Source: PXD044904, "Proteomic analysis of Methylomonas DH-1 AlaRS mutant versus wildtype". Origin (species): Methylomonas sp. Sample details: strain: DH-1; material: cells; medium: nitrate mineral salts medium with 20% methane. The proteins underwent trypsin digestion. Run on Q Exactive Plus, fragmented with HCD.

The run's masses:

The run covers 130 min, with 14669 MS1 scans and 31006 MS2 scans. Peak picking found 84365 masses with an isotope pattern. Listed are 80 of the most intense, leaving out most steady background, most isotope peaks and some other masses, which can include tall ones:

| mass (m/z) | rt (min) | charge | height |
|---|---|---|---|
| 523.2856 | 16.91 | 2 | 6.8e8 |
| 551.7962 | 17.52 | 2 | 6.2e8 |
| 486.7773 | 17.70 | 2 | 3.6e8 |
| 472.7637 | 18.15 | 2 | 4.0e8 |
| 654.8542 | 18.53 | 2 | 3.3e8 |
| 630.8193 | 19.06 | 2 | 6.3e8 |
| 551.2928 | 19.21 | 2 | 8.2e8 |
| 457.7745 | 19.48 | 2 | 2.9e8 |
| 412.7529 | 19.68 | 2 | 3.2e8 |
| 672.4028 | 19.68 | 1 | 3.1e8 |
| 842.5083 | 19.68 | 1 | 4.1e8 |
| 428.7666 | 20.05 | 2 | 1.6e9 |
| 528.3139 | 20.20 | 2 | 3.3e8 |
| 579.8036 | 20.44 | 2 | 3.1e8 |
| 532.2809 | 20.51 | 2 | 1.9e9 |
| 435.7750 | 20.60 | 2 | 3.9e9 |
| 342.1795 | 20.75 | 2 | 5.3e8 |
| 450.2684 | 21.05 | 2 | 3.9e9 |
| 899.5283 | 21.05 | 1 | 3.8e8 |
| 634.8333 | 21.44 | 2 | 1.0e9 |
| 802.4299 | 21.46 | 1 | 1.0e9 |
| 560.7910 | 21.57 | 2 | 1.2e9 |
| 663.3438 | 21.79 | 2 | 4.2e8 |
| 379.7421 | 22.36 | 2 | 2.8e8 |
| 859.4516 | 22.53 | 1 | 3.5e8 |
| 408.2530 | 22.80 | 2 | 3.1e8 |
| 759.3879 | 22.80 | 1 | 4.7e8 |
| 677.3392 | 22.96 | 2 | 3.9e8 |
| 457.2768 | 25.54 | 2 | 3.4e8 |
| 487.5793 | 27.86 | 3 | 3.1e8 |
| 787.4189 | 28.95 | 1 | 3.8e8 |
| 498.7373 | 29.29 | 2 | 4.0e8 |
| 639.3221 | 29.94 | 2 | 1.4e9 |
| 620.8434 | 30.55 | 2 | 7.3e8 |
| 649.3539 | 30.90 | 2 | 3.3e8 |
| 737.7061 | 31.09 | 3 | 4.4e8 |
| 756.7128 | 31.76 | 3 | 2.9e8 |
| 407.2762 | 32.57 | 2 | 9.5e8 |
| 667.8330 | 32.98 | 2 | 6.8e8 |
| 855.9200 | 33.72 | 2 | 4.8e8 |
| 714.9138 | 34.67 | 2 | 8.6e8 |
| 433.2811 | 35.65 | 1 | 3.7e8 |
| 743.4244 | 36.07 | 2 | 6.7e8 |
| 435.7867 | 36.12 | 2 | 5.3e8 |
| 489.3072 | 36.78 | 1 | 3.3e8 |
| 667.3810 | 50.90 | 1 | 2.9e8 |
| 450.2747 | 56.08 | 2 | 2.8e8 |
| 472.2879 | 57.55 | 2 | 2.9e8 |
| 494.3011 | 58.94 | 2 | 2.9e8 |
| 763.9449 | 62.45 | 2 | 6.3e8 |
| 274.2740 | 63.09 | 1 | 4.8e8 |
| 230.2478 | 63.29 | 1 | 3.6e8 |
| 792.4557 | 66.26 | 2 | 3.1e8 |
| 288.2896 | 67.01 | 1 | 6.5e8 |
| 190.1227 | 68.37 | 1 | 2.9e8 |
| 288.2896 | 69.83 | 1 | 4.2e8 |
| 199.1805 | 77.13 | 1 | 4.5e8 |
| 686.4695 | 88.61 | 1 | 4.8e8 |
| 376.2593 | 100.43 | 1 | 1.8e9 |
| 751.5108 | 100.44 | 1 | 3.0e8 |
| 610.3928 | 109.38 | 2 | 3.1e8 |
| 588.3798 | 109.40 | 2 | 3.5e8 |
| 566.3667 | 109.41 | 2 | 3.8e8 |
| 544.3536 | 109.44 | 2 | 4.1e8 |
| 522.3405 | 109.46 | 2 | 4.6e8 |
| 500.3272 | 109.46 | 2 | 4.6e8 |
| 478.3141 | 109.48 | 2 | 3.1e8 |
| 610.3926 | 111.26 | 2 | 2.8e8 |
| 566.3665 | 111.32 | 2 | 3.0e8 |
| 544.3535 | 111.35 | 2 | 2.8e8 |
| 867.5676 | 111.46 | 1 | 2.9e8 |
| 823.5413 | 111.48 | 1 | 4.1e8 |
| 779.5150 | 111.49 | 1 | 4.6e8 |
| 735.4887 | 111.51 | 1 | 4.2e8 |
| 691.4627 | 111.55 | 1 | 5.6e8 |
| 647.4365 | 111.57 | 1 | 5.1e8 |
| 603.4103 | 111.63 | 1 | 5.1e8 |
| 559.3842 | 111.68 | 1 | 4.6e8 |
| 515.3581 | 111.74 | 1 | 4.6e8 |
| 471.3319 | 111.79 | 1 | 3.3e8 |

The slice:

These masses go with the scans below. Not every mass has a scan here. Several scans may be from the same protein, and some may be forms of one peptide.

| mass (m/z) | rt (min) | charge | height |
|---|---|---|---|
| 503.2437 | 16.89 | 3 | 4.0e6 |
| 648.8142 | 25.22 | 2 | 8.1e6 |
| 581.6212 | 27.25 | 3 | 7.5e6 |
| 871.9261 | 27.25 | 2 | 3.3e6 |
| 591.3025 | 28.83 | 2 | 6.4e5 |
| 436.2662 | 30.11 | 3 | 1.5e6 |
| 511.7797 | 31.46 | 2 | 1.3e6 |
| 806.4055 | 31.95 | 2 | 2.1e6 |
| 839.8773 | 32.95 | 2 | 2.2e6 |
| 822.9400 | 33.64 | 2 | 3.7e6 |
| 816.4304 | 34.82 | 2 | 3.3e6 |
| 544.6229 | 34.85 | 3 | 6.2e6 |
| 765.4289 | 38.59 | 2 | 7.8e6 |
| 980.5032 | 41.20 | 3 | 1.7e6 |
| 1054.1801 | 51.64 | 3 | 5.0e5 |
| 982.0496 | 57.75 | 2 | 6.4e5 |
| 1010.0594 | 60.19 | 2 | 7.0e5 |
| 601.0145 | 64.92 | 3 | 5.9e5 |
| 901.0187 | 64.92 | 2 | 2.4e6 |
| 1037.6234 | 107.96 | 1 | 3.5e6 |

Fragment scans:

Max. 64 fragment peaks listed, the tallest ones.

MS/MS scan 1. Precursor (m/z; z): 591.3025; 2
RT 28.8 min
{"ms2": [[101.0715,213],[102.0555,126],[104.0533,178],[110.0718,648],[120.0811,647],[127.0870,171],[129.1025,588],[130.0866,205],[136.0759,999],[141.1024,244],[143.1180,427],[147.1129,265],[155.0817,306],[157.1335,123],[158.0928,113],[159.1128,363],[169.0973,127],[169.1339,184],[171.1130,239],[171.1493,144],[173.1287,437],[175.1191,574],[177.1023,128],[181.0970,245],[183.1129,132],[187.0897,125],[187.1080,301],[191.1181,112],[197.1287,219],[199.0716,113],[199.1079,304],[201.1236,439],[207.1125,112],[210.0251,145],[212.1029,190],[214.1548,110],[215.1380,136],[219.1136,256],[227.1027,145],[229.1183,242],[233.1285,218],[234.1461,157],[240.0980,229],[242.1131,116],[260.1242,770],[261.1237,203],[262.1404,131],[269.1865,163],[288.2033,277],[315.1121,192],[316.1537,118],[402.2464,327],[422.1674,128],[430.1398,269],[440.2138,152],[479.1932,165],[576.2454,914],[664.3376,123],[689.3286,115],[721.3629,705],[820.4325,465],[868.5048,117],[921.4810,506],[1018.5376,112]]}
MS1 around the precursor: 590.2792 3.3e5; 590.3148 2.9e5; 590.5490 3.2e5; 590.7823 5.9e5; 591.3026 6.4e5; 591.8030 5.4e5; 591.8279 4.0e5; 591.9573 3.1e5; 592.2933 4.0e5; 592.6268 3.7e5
Peak identities:
175.1191 y1 +R
402.2464 y3 +IN
664.3376 y5 +FD
721.3629 y6 +G
820.4325 y7 +V
921.4810 y8 +T
1018.5376 y9 +P
261.1237 b2 +YP
158.0928 y1-NH3
233.1285 a2
120.0811 immonium F
136.0759 immonium Y
Best candidate: YPTVGFDINR
Chance of being right: 99%
Protein: Vi polysaccharide biosynthesis protein VipA/TviB (A1507_02385, A0A177N3V7, Methylomonas koyamae)

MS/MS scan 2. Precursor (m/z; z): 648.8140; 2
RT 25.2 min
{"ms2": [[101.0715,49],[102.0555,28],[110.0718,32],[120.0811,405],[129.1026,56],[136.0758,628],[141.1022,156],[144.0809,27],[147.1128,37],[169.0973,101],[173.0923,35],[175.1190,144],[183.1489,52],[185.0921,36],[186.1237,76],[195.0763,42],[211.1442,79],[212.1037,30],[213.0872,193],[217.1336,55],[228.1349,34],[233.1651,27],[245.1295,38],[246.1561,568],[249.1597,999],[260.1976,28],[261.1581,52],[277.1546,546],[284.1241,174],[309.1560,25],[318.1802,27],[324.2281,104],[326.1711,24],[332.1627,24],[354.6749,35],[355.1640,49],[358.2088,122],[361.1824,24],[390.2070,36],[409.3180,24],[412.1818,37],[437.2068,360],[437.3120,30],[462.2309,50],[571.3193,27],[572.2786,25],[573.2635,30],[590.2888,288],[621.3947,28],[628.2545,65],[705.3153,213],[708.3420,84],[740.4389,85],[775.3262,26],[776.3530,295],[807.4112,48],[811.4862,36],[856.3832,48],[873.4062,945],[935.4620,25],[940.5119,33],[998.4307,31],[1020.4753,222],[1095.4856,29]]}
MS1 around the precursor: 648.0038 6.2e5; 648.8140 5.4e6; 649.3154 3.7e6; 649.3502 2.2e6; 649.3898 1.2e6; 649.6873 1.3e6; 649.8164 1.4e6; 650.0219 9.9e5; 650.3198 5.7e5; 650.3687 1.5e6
Peak identities:
175.1190 y1 +R
246.1561 y2 +A
361.1824 y3 +D
462.2309 y4 +T
590.2888 y5 +Q
705.3153 y6 +D
776.3530 y7 +A
873.4062 y8 +P
437.2068 y8 2+
1020.4753 y9 +F
277.1546 b2 +YL
572.2786 y5-H2O
573.2635 y5-NH3
856.3832 y8-NH3
249.1597 a2
141.1022 int. PA-CO
169.0973 int. PA
217.1336 int. FP-CO
233.1651 int. LF-CO
245.1295 int. FP
261.1581 int. LF
284.1241 int. PAD
412.1818 int. PADQ
628.2545 int. PADQTD
101.0715 immonium Q
120.0811 immonium F
136.0758 immonium Y
Best candidate: YLFPADQTDAR
Chance of being right: 99%
Protein: Vi polysaccharide biosynthesis protein VipA/TviB (A1507_02385, A0A177N3V7, Methylomonas koyamae)

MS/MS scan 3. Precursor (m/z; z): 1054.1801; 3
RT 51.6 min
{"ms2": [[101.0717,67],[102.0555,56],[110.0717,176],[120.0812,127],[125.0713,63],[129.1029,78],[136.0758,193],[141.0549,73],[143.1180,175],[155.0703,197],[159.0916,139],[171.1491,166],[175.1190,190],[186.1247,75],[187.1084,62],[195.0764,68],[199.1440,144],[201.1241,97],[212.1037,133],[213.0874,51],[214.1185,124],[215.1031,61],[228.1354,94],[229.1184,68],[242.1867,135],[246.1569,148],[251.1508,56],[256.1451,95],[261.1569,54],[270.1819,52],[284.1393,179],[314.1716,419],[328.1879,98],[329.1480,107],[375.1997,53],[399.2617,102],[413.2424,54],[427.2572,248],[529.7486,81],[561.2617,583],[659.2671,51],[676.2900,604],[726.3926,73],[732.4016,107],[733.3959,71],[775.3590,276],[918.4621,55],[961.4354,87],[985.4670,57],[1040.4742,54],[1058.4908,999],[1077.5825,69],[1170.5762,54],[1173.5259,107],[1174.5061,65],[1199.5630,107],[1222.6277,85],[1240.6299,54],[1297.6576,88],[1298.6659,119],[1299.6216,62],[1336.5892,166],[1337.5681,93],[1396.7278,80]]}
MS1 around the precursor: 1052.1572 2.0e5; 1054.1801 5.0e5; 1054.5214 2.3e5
Peak identities:
175.1190 y1 +R
246.1569 y2 +A
375.1997 y3 +E
561.2617 y5 +GE
676.2900 y6 +N[+0.9840]
775.3590 y7 +V
961.4354 y8 +W
1058.4908 y9 +P
529.7486 y9 2+
1173.5259 y10 +D
1336.5892 y11 +Y
199.1440 b2 +VV
314.1716 b3 +D
427.2572 b4 +I
726.3926 b7 +VAE
1077.5825 b10 +LHT
1396.7278 b13 +YGV
659.2671 y6-NH3
1040.4742 y9-H2O
1222.6277 b11-H2O
171.1491 a2
399.2617 a4
186.1247 int. VN-CO
187.1084 int. VD-CO
201.1241 int. DI-CO
213.0874 int. DP
214.1185 int. VN
215.1031 int. VD
229.1184 int. DI
251.1508 int. LH
256.1451 int. PW-CO
284.1393 int. PW
328.1879 int. VDI
329.1480 int. NVD
413.2424 int. IVAE
102.0555 immonium E
110.0717 immonium H
136.0758 immonium Y
159.0916 immonium W
Best candidate: VVDIVAELHTYGVNVDVYDPWVN[+0.9840]GEEAR as its M+1 isotope
Chance of being right: 90%
Protein: Vi polysaccharide biosynthesis protein VipA/TviB (A1507_02385, A0A177N3V7, Methylomonas koyamae)

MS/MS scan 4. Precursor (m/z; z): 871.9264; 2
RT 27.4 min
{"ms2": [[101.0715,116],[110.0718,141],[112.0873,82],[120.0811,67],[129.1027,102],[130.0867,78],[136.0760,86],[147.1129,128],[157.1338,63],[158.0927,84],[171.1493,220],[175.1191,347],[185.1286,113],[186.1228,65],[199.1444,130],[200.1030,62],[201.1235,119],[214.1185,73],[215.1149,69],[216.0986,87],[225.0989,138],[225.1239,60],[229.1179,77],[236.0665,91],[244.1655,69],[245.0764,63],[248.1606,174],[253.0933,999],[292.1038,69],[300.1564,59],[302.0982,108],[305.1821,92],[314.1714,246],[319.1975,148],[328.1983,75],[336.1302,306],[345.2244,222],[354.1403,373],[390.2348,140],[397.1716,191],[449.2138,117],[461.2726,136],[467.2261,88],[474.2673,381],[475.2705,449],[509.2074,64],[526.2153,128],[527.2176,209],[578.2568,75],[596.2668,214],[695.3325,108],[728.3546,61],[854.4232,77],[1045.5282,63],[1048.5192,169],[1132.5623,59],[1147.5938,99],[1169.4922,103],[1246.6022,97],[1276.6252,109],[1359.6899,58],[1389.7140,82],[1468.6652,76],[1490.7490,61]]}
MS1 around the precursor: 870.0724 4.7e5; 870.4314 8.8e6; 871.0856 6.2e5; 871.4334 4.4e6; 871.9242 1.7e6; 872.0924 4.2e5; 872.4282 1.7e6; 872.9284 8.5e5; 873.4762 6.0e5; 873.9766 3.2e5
Peak identities:
147.1129 y1 +K
248.1606 y2 +T
319.1975 y3 +A
390.2348 y4 +A
461.2726 y5 +A
1048.5192 y10
1147.5938 y11 +V
1276.6252 y12 +E
1389.7140 y13 +L
1490.7490 y14 +T
253.0933 b2 +DH
354.1403 b3 +T
467.2261 b4 +L
596.2668 b5 +E
695.3325 b6 +V
1169.4922 b10
129.1027 y1-H2O
130.0867 y1-NH3
336.1302 b3-H2O
449.2138 b4-H2O
578.2568 b5-H2O
225.0989 a2
157.1338 int. LA-CO
185.1286 int. LA
201.1235 int. EV-CO
214.1185 int. AAA
229.1179 int. EV
314.1714 int. ELA
110.0718 immonium H
Best candidate: DHTLEVSEEELAAATK
Chance of being right: 99%
Protein: Vi polysaccharide biosynthesis protein VipA/TviB (A1507_02385, A0A177N3V7, Methylomonas koyamae)

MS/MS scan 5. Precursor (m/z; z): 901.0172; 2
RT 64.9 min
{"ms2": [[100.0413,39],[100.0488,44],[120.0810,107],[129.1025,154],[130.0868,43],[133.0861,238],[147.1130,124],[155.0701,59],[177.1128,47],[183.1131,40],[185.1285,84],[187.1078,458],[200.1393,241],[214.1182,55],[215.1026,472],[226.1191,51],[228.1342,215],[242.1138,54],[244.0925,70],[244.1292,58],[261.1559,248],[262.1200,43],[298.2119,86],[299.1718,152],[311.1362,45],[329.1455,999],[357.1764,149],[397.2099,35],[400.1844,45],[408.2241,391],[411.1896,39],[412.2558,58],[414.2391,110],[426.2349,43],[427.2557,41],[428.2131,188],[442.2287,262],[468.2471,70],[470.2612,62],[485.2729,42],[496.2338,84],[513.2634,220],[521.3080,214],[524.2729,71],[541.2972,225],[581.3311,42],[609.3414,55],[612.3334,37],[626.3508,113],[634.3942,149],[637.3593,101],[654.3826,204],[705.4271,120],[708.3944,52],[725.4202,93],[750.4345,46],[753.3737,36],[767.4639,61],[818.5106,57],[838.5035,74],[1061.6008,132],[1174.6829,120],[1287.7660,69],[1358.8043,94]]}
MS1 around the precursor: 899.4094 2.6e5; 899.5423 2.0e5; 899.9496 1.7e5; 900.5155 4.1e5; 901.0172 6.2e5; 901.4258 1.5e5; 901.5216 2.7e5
Peak identities:
147.1130 y1 +K
261.1559 y2 +N
408.2241 y3 +F
521.3080 y4 +I
634.3942 y5 +L
705.4271 y6 +A
818.5106 y7 +L
1061.6008 y9 +NE
1174.6829 y10 +I
1287.7660 y11 +L
1358.8043 y12 +A
215.1026 b2 +DV
329.1455 b3 +N
442.2287 b4 +I
513.2634 b5 +A
626.3508 b6 +L
129.1025 y1-H2O
130.0868 y1-NH3
244.1292 y2-NH3
311.1362 b3-H2O
187.1078 a2
485.2729 a5
185.1285 int. IA
200.1393 int. NI-CO
214.1182 int. VN
228.1342 int. NI
244.0925 int. NE
262.1200 int. FN
298.2119 int. IAL
299.1718 int. NIA
357.1764 int. INE
412.2558 int. NIAL
427.2557 int. ELAL
428.2131 int. NELA
470.2612 int. LINE
120.0810 immonium F
Best candidate: DVNIALINELALIFNK as its M+1 isotope
Chance of being right: 99%
Protein: Vi polysaccharide biosynthesis protein VipA/TviB (A1507_02385, A0A177N3V7, Methylomonas koyamae)

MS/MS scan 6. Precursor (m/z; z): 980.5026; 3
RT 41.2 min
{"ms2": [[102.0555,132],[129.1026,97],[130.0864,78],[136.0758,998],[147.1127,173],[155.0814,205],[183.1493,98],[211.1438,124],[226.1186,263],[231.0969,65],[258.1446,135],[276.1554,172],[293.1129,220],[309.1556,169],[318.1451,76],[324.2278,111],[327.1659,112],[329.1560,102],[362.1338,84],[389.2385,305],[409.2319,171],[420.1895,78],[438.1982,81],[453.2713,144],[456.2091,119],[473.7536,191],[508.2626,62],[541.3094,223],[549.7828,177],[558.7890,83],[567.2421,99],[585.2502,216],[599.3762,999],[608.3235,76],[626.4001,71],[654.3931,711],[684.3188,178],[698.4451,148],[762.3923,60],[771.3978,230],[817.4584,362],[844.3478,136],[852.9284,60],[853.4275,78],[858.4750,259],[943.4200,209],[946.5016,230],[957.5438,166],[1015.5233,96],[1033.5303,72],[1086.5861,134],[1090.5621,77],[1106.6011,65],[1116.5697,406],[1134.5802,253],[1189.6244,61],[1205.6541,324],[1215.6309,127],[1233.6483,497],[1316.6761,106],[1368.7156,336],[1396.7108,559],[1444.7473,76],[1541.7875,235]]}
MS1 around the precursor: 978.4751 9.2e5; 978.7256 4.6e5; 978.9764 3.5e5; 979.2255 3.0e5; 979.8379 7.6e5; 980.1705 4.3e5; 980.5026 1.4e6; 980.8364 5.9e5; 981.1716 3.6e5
Peak identities:
147.1127 y1 +K
276.1554 y2 +E
389.2385 y3 +L
599.3762 y5 +PI
698.4451 y6 +V
858.4750 y7 +C[+57.0215]
957.5438 y8 +V
1086.5861 y9 +E
1215.6309 y10 +E
608.3235 y10 2+
1316.6761 y11 +T
1444.7473 y13 +GA
1541.7875 y14 +P
771.3978 y14 2+
852.9284 y15 2+ +Y
329.1560 b3 +RGD
541.3094 b5 +IV
654.3931 b6 +I
817.4584 b7 +Y
409.2319 b7 2+
946.5016 b8 +E
473.7536 b8 2+
1033.5303 b9 +S
1134.5802 b10 +T
1233.6483 b11 +V
1396.7108 b12 +Y
129.1026 y1-H2O
130.0864 y1-NH3
258.1446 y2-H2O
762.3923 y14-H2O 2+
1015.5233 b9-H2O
508.2626 b9-H2O 2+
1116.5697 b10-H2O
558.7890 b10-H2O 2+
853.4275 b16-NH3 2+
626.4001 a6
1205.6541 a11
1368.7156 a12
155.0814 int. PG
183.1493 int. PI-CO
211.1438 int. PI
226.1186 int. PGA
231.0969 int. TE
293.1129 int. YE
318.1451 int. YPG
324.2278 int. PIL
327.1659 int. PGAT
453.2713 int. PILE
456.2091 int. PGATE
585.2502 int. PGATEE
102.0555 immonium E
136.0758 immonium Y
Best candidate: RGDIVIYESTVYPGATEEVC[+57.0215]VPILEK as its M+2 isotope
Chance of being right: 99%
Protein: Vi polysaccharide biosynthesis protein VipA/TviB (A1507_02385, A0A177N3V7, Methylomonas koyamae)

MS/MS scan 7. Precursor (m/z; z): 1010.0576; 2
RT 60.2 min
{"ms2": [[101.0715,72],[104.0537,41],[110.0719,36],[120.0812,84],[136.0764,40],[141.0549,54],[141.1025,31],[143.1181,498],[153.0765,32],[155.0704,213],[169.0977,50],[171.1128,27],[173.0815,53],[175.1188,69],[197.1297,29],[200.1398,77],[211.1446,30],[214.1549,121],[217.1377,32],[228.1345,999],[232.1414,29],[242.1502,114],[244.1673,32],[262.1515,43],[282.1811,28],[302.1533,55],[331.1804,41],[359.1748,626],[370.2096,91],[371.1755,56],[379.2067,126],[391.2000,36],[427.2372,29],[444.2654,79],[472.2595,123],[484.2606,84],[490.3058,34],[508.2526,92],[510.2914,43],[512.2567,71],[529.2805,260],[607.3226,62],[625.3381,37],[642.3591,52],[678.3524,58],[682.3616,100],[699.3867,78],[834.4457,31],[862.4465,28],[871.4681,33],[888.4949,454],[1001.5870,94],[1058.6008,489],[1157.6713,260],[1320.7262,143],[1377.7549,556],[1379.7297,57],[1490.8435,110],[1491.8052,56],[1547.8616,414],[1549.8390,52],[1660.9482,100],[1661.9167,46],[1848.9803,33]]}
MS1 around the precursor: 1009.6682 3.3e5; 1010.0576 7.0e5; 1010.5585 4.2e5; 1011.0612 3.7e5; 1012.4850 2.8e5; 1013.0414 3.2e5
Peak identities:
175.1188 y1 +R
232.1414 y2 +G
379.2067 y3 +F
508.2526 y4 +E
607.3226 y5 +V
678.3524 y6 +A
888.4949 y8 +PL
1001.5870 y9 +L
1058.6008 y10 +G
1157.6713 y11 +V
1320.7262 y12 +Y
1377.7549 y13 +G
1490.8435 y14 +L
1547.8616 y15 +G
1660.9482 y16 +I
171.1128 b1 +[+57.0215]-I
228.1345 b2 +G
359.1748 b3 +M
472.2595 b4 +I
529.2805 b5 +G
642.3591 b6 +L
699.3867 b7 +G
862.4465 b8 +Y
871.4681 y8-NH3
143.1181 a1
200.1398 a2
331.1804 a3
444.2654 a4
211.1446 int. LP
282.1811 int. PLA
302.1533 int. GMI
391.2000 int. GLGY
510.2914 int. PLAVE
104.0537 immonium M
120.0812 immonium F
136.0764 immonium Y
Best candidate: [+57.0215]-IGMIGLGYVGLPLAVEFGR
Chance of being right: 70%
Protein: Vi polysaccharide biosynthesis protein VipA/TviB (A1507_02385, A0A177N3V7, Methylomonas koyamae), if the peptide is right

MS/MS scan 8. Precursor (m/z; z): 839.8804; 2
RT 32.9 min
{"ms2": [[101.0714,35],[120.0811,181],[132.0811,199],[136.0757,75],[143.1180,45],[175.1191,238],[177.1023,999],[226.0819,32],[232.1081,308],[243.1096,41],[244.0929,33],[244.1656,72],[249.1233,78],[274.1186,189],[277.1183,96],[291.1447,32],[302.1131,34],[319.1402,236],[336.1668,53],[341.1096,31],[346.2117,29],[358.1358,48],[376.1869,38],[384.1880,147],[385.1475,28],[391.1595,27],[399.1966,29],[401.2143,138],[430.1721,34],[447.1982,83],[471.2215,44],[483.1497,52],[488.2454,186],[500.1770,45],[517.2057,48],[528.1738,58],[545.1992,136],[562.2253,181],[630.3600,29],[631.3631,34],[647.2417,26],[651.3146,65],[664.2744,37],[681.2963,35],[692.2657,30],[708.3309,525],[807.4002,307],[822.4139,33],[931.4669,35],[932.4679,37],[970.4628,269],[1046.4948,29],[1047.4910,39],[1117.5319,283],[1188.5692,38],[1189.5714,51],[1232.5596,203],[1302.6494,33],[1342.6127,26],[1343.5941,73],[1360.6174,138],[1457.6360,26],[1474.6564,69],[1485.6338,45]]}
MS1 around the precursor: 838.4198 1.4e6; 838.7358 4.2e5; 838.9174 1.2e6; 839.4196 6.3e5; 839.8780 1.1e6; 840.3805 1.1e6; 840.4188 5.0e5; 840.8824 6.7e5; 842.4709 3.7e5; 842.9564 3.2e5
Peak identities:
175.1191 y1 +R
401.2143 y3 +PE
488.2454 y4 +S
651.3146 y5 +Y
708.3309 y6 +G
807.4002 y7 +V
970.4628 y8 +Y
1117.5319 y9 +F
1232.5596 y10 +D
1360.6174 y11 +Q
1474.6564 y12 +N
319.1402 b2 +[+57.0215]-FN
447.1982 b3 +Q
562.2253 b4 +D
384.1880 y3-NH3
471.2215 y4-NH3
1342.6127 y11-H2O
1343.5941 y11-NH3
1457.6360 y12-NH3
302.1131 b2-NH3
430.1721 b3-NH3
545.1992 b4-NH3
692.2657 b5-NH3
177.1023 a1
291.1447 a2
243.1096 int. NQ
244.0929 int. QD
358.1358 int. NQD
391.1595 int. QDF
101.0714 immonium Q
120.0811 immonium F
136.0757 immonium Y
Best candidate: [+57.0215]-FNQDFYVGYSPER
Chance of being right: 50%
Protein: Vi polysaccharide biosynthesis protein VipA/TviB (A1507_02385, A0A177N3V7, Methylomonas koyamae), if the peptide is right

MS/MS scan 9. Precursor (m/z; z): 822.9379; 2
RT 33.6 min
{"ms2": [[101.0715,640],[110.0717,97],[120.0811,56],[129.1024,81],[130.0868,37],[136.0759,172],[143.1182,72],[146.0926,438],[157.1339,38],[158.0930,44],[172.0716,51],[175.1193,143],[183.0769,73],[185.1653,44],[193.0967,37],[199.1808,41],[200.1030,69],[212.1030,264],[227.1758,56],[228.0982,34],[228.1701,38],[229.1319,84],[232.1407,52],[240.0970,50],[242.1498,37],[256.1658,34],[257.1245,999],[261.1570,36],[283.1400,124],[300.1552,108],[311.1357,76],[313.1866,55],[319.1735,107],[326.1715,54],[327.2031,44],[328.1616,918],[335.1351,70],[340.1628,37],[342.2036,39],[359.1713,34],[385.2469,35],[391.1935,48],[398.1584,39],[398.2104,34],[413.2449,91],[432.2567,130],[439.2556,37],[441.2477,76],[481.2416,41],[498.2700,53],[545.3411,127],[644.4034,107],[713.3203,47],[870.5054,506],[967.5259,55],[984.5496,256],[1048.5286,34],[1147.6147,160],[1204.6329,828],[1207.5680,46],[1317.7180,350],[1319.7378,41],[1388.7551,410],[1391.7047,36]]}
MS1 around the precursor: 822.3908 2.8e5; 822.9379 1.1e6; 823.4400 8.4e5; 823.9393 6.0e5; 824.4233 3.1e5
Peak identities:
175.1193 y1 +R
232.1407 y2 +G
319.1735 y3 +S
432.2567 y4 +L
545.3411 y5 +I
644.4034 y6 +V
870.5054 y8 +PE
984.5496 y9 +N
1147.6147 y10 +Y
1204.6329 y11 +G
1317.7180 y12 +I
1388.7551 y13 +A
257.1245 b2 +[+57.0215]-AQ
328.1616 b3 +A
441.2477 b4 +I
498.2700 b5 +G
158.0930 y1-NH3
967.5259 y9-NH3
240.0970 b2-NH3
311.1357 b3-NH3
481.2416 b5-NH3
101.0715 a1
229.1319 a2
199.1808 int. IL-CO
200.1030 int. QA
212.1030 int. NP
227.1758 int. IL
242.1498 int. AIG
313.1866 int. QAI
326.1715 int. PEV
335.1351 int. GYN
342.2036 int. EVI
439.2556 int. PEVI
136.0759 immonium Y
Best candidate: [+57.0215]-AQAIGYNPEVILSGR
Chance of being right: 65%
Protein: Vi polysaccharide biosynthesis protein VipA/TviB (A1507_02385, A0A177N3V7, Methylomonas koyamae), if the peptide is right

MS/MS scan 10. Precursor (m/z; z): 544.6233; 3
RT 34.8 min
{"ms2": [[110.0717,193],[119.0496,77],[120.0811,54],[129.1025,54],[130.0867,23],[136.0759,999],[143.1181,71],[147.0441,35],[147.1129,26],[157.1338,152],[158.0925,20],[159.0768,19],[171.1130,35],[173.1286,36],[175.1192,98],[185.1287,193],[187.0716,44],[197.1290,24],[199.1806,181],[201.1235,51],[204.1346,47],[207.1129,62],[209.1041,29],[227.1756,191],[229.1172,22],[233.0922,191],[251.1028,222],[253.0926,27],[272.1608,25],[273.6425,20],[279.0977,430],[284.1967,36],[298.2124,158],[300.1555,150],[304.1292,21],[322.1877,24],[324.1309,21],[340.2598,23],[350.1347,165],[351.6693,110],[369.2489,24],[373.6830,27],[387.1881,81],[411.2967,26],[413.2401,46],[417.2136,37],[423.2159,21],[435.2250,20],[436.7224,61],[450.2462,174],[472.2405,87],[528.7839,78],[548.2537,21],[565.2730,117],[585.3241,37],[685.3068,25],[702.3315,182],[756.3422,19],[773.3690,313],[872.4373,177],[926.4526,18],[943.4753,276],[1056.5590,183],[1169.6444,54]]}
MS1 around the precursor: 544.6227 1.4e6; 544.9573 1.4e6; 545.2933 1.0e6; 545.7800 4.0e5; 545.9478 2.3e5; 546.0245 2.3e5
Peak identities:
175.1192 y1 +R
322.1877 y2 +F
450.2462 y3 +Q
565.2730 y4 +D
702.3315 y5 +H
351.6693 y5 2+
773.3690 y6 +A
387.1881 y6 2+
872.4373 y7 +V
436.7224 y7 2+
943.4753 y8 +A
472.2405 y8 2+
1056.5590 y9 +L
528.7839 y9 2+
1169.6444 y10 +I
585.3241 y10 2+
279.0977 b2 +YD
350.1347 b3 +A
158.0925 y1-NH3
685.3068 y5-NH3
756.3422 y6-NH3
926.4526 y8-NH3
251.1028 a2
143.1181 int. AV-CO
157.1338 int. AI-CO
159.0768 int. DA-CO
171.1130 int. AV
185.1287 int. AI
187.0716 int. DA
199.1806 int. II-CO
209.1041 int. AH
227.1756 int. II
253.0926 int. HD
284.1967 int. LAV
298.2124 int. AII
300.1555 int. DAI
324.1309 int. AHD
340.2598 int. IIL
411.2967 int. AIIL
413.2401 int. DAII
110.0717 immonium H
120.0811 immonium F
136.0759 immonium Y
Best candidate: YDAIILAVAHDQFR
Chance of being right: 99%
Protein: Vi polysaccharide biosynthesis protein VipA/TviB (A1507_02385, A0A177N3V7, Methylomonas koyamae)

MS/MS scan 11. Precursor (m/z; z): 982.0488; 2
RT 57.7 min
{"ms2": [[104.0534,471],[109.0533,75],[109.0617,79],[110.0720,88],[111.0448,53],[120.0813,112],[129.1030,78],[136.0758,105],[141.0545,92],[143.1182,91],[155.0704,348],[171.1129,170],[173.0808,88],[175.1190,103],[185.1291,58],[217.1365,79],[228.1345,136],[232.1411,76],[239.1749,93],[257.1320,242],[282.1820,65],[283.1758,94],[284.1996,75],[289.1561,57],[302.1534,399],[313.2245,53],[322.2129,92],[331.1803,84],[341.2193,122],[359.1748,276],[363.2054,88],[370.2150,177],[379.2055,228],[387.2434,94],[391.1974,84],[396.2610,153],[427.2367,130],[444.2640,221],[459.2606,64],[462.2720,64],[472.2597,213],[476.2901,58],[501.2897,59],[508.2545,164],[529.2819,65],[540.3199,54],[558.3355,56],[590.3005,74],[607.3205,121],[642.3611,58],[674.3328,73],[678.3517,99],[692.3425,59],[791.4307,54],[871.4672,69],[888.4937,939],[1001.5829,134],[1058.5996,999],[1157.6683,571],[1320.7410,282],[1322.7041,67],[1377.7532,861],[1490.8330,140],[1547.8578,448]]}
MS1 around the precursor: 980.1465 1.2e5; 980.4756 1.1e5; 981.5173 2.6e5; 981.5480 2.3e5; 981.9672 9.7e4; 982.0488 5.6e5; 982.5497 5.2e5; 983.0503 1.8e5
Peak identities:
175.1190 y1 +R
232.1411 y2 +G
379.2055 y3 +F
508.2545 y4 +E
607.3205 y5 +V
678.3517 y6 +A
791.4307 y7 +L
888.4937 y8 +P
1001.5829 y9 +L
501.2897 y9 2+
1058.5996 y10 +G
1157.6683 y11 +V
1320.7410 y12 +Y
1377.7532 y13 +G
1490.8330 y14 +L
1547.8578 y15 +G
171.1129 b2 +IG
302.1534 b3 +M
472.2597 b5 +IG
642.3611 b7 +LG
590.3005 y5-NH3
871.4672 y8-NH3
143.1182 a2
444.2640 a5
185.1291 int. LA
228.1345 int. GLG
282.1820 int. PLA
284.1996 int. IGL
341.2193 int. IGLG
359.1748 int. GMIG
391.1974 int. GLGY
104.0534 immonium M
120.0813 immonium F
136.0758 immonium Y
Best candidate: IGMIGLGYVGLPLAVEFGR as its M+1 isotope
Chance of being right: 99%
Protein: Vi polysaccharide biosynthesis protein VipA/TviB (A1507_02385, A0A177N3V7, Methylomonas koyamae)

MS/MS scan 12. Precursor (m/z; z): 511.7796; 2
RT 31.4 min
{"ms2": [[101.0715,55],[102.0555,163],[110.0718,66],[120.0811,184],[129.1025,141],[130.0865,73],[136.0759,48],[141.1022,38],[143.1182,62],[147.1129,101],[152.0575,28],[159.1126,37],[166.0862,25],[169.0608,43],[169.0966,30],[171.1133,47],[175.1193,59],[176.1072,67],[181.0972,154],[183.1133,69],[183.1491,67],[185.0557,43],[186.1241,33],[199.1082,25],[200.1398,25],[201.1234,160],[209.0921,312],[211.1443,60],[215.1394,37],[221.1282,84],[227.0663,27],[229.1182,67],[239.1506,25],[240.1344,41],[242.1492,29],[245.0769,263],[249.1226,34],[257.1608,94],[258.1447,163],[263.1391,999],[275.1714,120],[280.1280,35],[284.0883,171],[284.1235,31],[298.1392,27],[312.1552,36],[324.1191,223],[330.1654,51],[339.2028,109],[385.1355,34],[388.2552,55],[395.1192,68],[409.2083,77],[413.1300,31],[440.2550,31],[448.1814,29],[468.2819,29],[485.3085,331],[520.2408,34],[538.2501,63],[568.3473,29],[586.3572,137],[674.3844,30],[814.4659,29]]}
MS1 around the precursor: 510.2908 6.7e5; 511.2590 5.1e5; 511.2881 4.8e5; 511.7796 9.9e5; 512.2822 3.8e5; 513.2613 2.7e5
Peak identities:
147.1129 y1 +K
275.1714 y2 +Q
388.2552 y3 +L
485.3085 y4 +P
586.3572 y5 +T
814.4659 y7 +DL
209.0921 b2 +[-17.0265]-QP
324.1191 b3 +D
538.2501 b5 +LT
129.1025 y1-H2O
130.0865 y1-NH3
257.1608 y2-H2O
258.1447 y2-NH3
468.2819 y4-NH3
568.3473 y5-H2O
520.2408 b5-H2O
181.0972 a2
312.1552 int. DLT-H2O
330.1654 int. DLT
339.2028 int. PLQ
101.0715 immonium Q
Best candidate: [-17.0265]-QPDLTPLQK
Chance of being right: 99%
Protein: Vi polysaccharide biosynthesis protein VipA/TviB (A1507_02385, A0A177N3V7, Methylomonas koyamae)

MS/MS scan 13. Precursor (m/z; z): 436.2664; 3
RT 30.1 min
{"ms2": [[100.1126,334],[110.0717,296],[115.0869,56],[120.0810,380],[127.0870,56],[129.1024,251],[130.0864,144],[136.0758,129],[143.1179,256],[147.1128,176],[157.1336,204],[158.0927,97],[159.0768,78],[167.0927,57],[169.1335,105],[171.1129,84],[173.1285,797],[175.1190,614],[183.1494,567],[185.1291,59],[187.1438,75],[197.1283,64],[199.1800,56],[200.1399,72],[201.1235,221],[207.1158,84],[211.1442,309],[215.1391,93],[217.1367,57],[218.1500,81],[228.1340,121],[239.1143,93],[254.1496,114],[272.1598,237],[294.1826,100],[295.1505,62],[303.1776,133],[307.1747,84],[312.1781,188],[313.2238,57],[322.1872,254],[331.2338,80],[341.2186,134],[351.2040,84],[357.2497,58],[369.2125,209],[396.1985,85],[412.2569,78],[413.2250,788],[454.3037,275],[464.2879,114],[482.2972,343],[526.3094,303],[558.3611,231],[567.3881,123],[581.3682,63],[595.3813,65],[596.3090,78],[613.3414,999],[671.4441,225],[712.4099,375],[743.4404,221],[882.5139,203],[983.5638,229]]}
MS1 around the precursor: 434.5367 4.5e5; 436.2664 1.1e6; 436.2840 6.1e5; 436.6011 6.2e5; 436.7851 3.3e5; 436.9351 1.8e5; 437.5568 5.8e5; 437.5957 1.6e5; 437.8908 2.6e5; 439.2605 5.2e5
Peak identities:
175.1190 y1 +R
312.1781 y2 +H
413.2250 y3 +T
207.1158 y3 2+
526.3094 y4 +I
613.3414 y5 +S
307.1747 y5 2+
712.4099 y6 +V
882.5139 y8 +GL
983.5638 y9 +T
211.1442 b2 +LP
482.2972 b5 +LTG
595.3813 b6 +L
158.0927 y1-NH3
295.1505 y2-NH3
396.1985 y3-NH3
596.3090 y5-NH3
464.2879 b5-H2O
183.1494 a2
454.3037 a5
567.3881 a6
143.1179 int. GL-CO
159.0768 int. TG
171.1129 int. GL
173.1285 int. SI-CO
187.1438 int. LT-CO
197.1283 int. LT-H2O
201.1235 int. SI
215.1391 int. LT
239.1143 int. TH
254.1496 int. LTG-H2O
272.1598 int. LTG
369.2125 int. PLTG
581.3682 int. PLTGLV
110.0717 immonium H
Best candidate: LPLTGLVSITHR
Chance of being right: 99%
Protein: Succinate dehydrogenase cytochrome b556 subunit (EDE11_102199, A0ABY2CRP8, Methylomonas methanica)

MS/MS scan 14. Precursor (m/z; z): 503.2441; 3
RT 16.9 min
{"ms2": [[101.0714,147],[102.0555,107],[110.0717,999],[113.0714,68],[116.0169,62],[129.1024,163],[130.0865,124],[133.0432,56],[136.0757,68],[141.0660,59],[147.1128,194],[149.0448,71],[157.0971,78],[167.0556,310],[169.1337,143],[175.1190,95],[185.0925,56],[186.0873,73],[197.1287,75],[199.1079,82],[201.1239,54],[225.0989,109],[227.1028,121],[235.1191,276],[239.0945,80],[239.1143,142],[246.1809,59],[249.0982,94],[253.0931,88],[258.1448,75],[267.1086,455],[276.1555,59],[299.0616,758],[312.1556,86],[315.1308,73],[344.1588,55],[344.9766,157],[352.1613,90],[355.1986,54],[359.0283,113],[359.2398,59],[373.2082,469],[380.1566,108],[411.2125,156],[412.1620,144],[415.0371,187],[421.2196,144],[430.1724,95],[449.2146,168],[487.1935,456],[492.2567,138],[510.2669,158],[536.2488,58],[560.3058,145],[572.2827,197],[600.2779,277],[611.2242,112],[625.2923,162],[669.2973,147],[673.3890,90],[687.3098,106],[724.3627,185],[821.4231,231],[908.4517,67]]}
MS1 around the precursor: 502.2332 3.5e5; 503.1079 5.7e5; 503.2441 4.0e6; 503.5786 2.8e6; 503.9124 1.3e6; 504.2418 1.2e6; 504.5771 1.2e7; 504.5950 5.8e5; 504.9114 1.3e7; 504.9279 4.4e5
Peak identities:
147.1128 y1 +K
276.1555 y2 +E
373.2082 y3 +P
510.2669 y4 +H
625.2923 y5 +D
724.3627 y6 +V
821.4231 y7 +P
411.2125 y7 2+
908.4517 y8 +S
267.1086 b2 +HE
430.1724 b3 +Y
487.1935 b4 +G
600.2779 b5 +I
687.3098 b6 +S
344.1588 b6 2+
129.1024 y1-H2O
130.0865 y1-NH3
258.1448 y2-H2O
355.1986 y3-H2O
492.2567 y4-H2O
249.0982 b2-H2O
412.1620 b3-H2O
669.2973 b6-H2O
239.1143 a2
572.2827 a5
157.0971 int. SP-CO
169.1337 int. PV-CO
185.0925 int. SP
197.1287 int. PV
199.1079 int. PE-CO
201.1239 int. IS
225.0989 int. DH-CO
227.1028 int. PE
235.1191 int. HP
253.0931 int. DH
312.1556 int. PVD
352.1613 int. VDH
449.2146 int. PVDH
102.0555 immonium E
110.0717 immonium H
136.0757 immonium Y
Best candidate: HEYGISPVDHPEK
Chance of being right: 99%
Protein: Vi polysaccharide biosynthesis protein VipA/TviB (A1507_02385, A0A177N3V7, Methylomonas koyamae)

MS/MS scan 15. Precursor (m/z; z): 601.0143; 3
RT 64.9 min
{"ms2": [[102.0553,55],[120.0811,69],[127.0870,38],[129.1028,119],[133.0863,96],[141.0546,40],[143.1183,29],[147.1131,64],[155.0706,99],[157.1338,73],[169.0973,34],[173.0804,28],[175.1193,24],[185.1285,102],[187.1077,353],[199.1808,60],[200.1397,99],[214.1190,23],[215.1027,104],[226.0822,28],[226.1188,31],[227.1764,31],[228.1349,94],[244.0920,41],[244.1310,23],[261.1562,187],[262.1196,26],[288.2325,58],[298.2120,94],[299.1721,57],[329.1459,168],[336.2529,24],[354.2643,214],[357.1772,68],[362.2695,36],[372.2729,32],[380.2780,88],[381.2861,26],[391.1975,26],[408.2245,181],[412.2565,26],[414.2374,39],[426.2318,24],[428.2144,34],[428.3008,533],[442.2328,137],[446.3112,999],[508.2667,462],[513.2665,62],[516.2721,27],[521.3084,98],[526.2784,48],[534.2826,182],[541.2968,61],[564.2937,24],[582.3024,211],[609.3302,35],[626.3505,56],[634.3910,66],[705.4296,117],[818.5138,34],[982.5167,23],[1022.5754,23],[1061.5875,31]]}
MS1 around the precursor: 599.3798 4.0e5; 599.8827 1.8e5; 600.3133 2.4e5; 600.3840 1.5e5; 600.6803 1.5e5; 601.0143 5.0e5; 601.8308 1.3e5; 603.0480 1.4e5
Peak identities:
147.1131 y1 +K
261.1562 y2 +N
408.2245 y3 +F
521.3084 y4 +I
634.3910 y5 +L
705.4296 y6 +A
818.5138 y7 +L
215.1027 b2 +DV
329.1459 b3 +N
442.2328 b4 +I
513.2665 b5 +A
626.3505 b6 +L
982.5167 b9 +INE
129.1028 y1-H2O
244.1310 y2-NH3
391.1975 y3-NH3
609.3302 b6-NH3
187.1077 a2
414.2374 a4
298.2120 int. IAL
299.1721 int. NIA
357.1772 int. INE
412.2565 int. NIAL
428.2144 int. NELA
102.0553 immonium E
120.0811 immonium F
Best candidate: DVNIALINELALIFNK as its M+1 isotope
Chance of being right: 99%
Protein: Vi polysaccharide biosynthesis protein VipA/TviB (A1507_02385, A0A177N3V7, Methylomonas koyamae)

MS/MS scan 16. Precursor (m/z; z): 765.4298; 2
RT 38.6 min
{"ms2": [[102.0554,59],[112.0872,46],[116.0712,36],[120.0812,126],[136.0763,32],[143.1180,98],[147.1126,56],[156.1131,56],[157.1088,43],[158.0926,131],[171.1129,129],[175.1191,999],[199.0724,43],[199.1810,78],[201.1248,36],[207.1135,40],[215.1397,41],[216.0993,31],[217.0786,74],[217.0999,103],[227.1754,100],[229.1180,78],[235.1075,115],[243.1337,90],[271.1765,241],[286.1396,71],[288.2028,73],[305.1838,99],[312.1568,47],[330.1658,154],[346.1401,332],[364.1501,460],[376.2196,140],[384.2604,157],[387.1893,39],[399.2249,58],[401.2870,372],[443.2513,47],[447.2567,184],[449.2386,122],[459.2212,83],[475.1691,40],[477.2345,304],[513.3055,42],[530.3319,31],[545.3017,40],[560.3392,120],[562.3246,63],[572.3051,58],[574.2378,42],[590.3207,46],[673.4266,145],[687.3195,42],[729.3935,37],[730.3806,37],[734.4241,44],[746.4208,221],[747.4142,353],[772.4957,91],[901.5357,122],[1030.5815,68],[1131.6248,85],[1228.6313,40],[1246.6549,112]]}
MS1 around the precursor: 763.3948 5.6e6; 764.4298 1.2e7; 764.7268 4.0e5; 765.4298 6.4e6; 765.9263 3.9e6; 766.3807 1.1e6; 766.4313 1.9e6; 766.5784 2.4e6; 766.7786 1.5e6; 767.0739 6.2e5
Peak identities:
147.1126 y1 +K
305.1838 y3 +GT
376.2196 y4 +A
447.2567 y5 +A
560.3392 y6 +L
673.4266 y7 +L
772.4957 y8 +V
901.5357 y9 +E
1030.5815 y10 +E
1131.6248 y11 +T
1246.6549 y12 +D
171.1129 b2 +LG
399.2249 b4 +ID
1228.6313 y12-H2O
143.1180 a2
286.1396 int. GID
312.1568 int. IDT-H2O
330.1658 int. IDT
387.1893 int. GIDT
475.1691 int. DTEE
102.0554 immonium E
Best candidate: LGIDTEEVLLAAGTK
Chance of being right: 60%
Alternative assignments: LGIDTEEVLIAAGTK (30%)
These differ only by I and L, which have the same mass.
Protein: Vi polysaccharide biosynthesis protein VipA/TviB (A1507_02385, A0A177N3V7, Methylomonas koyamae)

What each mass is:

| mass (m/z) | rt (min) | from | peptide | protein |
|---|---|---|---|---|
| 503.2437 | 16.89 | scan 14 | HEYGISPVDHPEK | Vi polysaccharide biosynthesis protein VipA/TviB (A0A177N3V7) |
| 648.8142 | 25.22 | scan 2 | YLFPADQTDAR | Vi polysaccharide biosynthesis protein VipA/TviB (A0A177N3V7) |
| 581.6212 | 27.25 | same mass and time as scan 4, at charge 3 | DHTLEVSEEELAAATK | Vi polysaccharide biosynthesis protein VipA/TviB (A0A177N3V7) |
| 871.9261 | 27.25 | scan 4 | DHTLEVSEEELAAATK | Vi polysaccharide biosynthesis protein VipA/TviB (A0A177N3V7) |
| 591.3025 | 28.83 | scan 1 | YPTVGFDINR | Vi polysaccharide biosynthesis protein VipA/TviB (A0A177N3V7) |
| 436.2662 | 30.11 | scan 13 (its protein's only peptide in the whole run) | LPLTGLVSITHR | Succinate dehydrogenase cytochrome b556 subunit (A0ABY2CRP8) (rests on one peptide) |
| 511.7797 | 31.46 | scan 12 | [-17.0265]-QPDLTPLQK | Vi polysaccharide biosynthesis protein VipA/TviB (A0A177N3V7) |
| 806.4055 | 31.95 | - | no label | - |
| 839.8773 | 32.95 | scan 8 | [+57.0215]-FNQDFYVGYSPER (uncertain) | Vi polysaccharide biosynthesis protein VipA/TviB (A0A177N3V7), if the peptide is right |
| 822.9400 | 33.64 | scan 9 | [+57.0215]-AQAIGYNPEVILSGR (uncertain) | Vi polysaccharide biosynthesis protein VipA/TviB (A0A177N3V7), if the peptide is right |
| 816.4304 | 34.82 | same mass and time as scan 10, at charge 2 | YDAIILAVAHDQFR | Vi polysaccharide biosynthesis protein VipA/TviB (A0A177N3V7) |
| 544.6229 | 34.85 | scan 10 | YDAIILAVAHDQFR | Vi polysaccharide biosynthesis protein VipA/TviB (A0A177N3V7) |
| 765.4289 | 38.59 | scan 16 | LGIDTEEVLLAAGTK (I or L uncertain) | Vi polysaccharide biosynthesis protein VipA/TviB (A0A177N3V7) |
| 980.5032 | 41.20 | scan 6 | RGDIVIYESTVYPGATEEVC[+57.0215]VPILEK as its M+2 isotope | Vi polysaccharide biosynthesis protein VipA/TviB (A0A177N3V7) |
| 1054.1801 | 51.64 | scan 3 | VVDIVAELHTYGVNVDVYDPWVN[+0.9840]GEEAR as its M+1 isotope | Vi polysaccharide biosynthesis protein VipA/TviB (A0A177N3V7) |
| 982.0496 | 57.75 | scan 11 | IGMIGLGYVGLPLAVEFGR as its M+1 isotope | Vi polysaccharide biosynthesis protein VipA/TviB (A0A177N3V7) |
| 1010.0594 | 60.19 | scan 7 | [+57.0215]-IGMIGLGYVGLPLAVEFGR (uncertain) | Vi polysaccharide biosynthesis protein VipA/TviB (A0A177N3V7), if the peptide is right |
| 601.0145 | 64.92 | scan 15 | DVNIALINELALIFNK as its M+1 isotope | Vi polysaccharide biosynthesis protein VipA/TviB (A0A177N3V7) |
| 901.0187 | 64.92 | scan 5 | DVNIALINELALIFNK as its M+1 isotope | Vi polysaccharide biosynthesis protein VipA/TviB (A0A177N3V7) |
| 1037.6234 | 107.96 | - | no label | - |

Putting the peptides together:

- Scans 1, 2, 3, 4, 5, 6, 10, 11, 12, 14, 15 and 16: 11 peptides of Vi polysaccharide biosynthesis protein VipA/TviB (A1507_02385, A0A177N3V7, Methylomonas koyamae). These scans cover residues 7-25, 27-36, 47-62, 91-99, 110-135, 214-244, 334-374, 377-390 and 412-422 of its 423 residues. Scans 7, 8 and 9 may belong here too.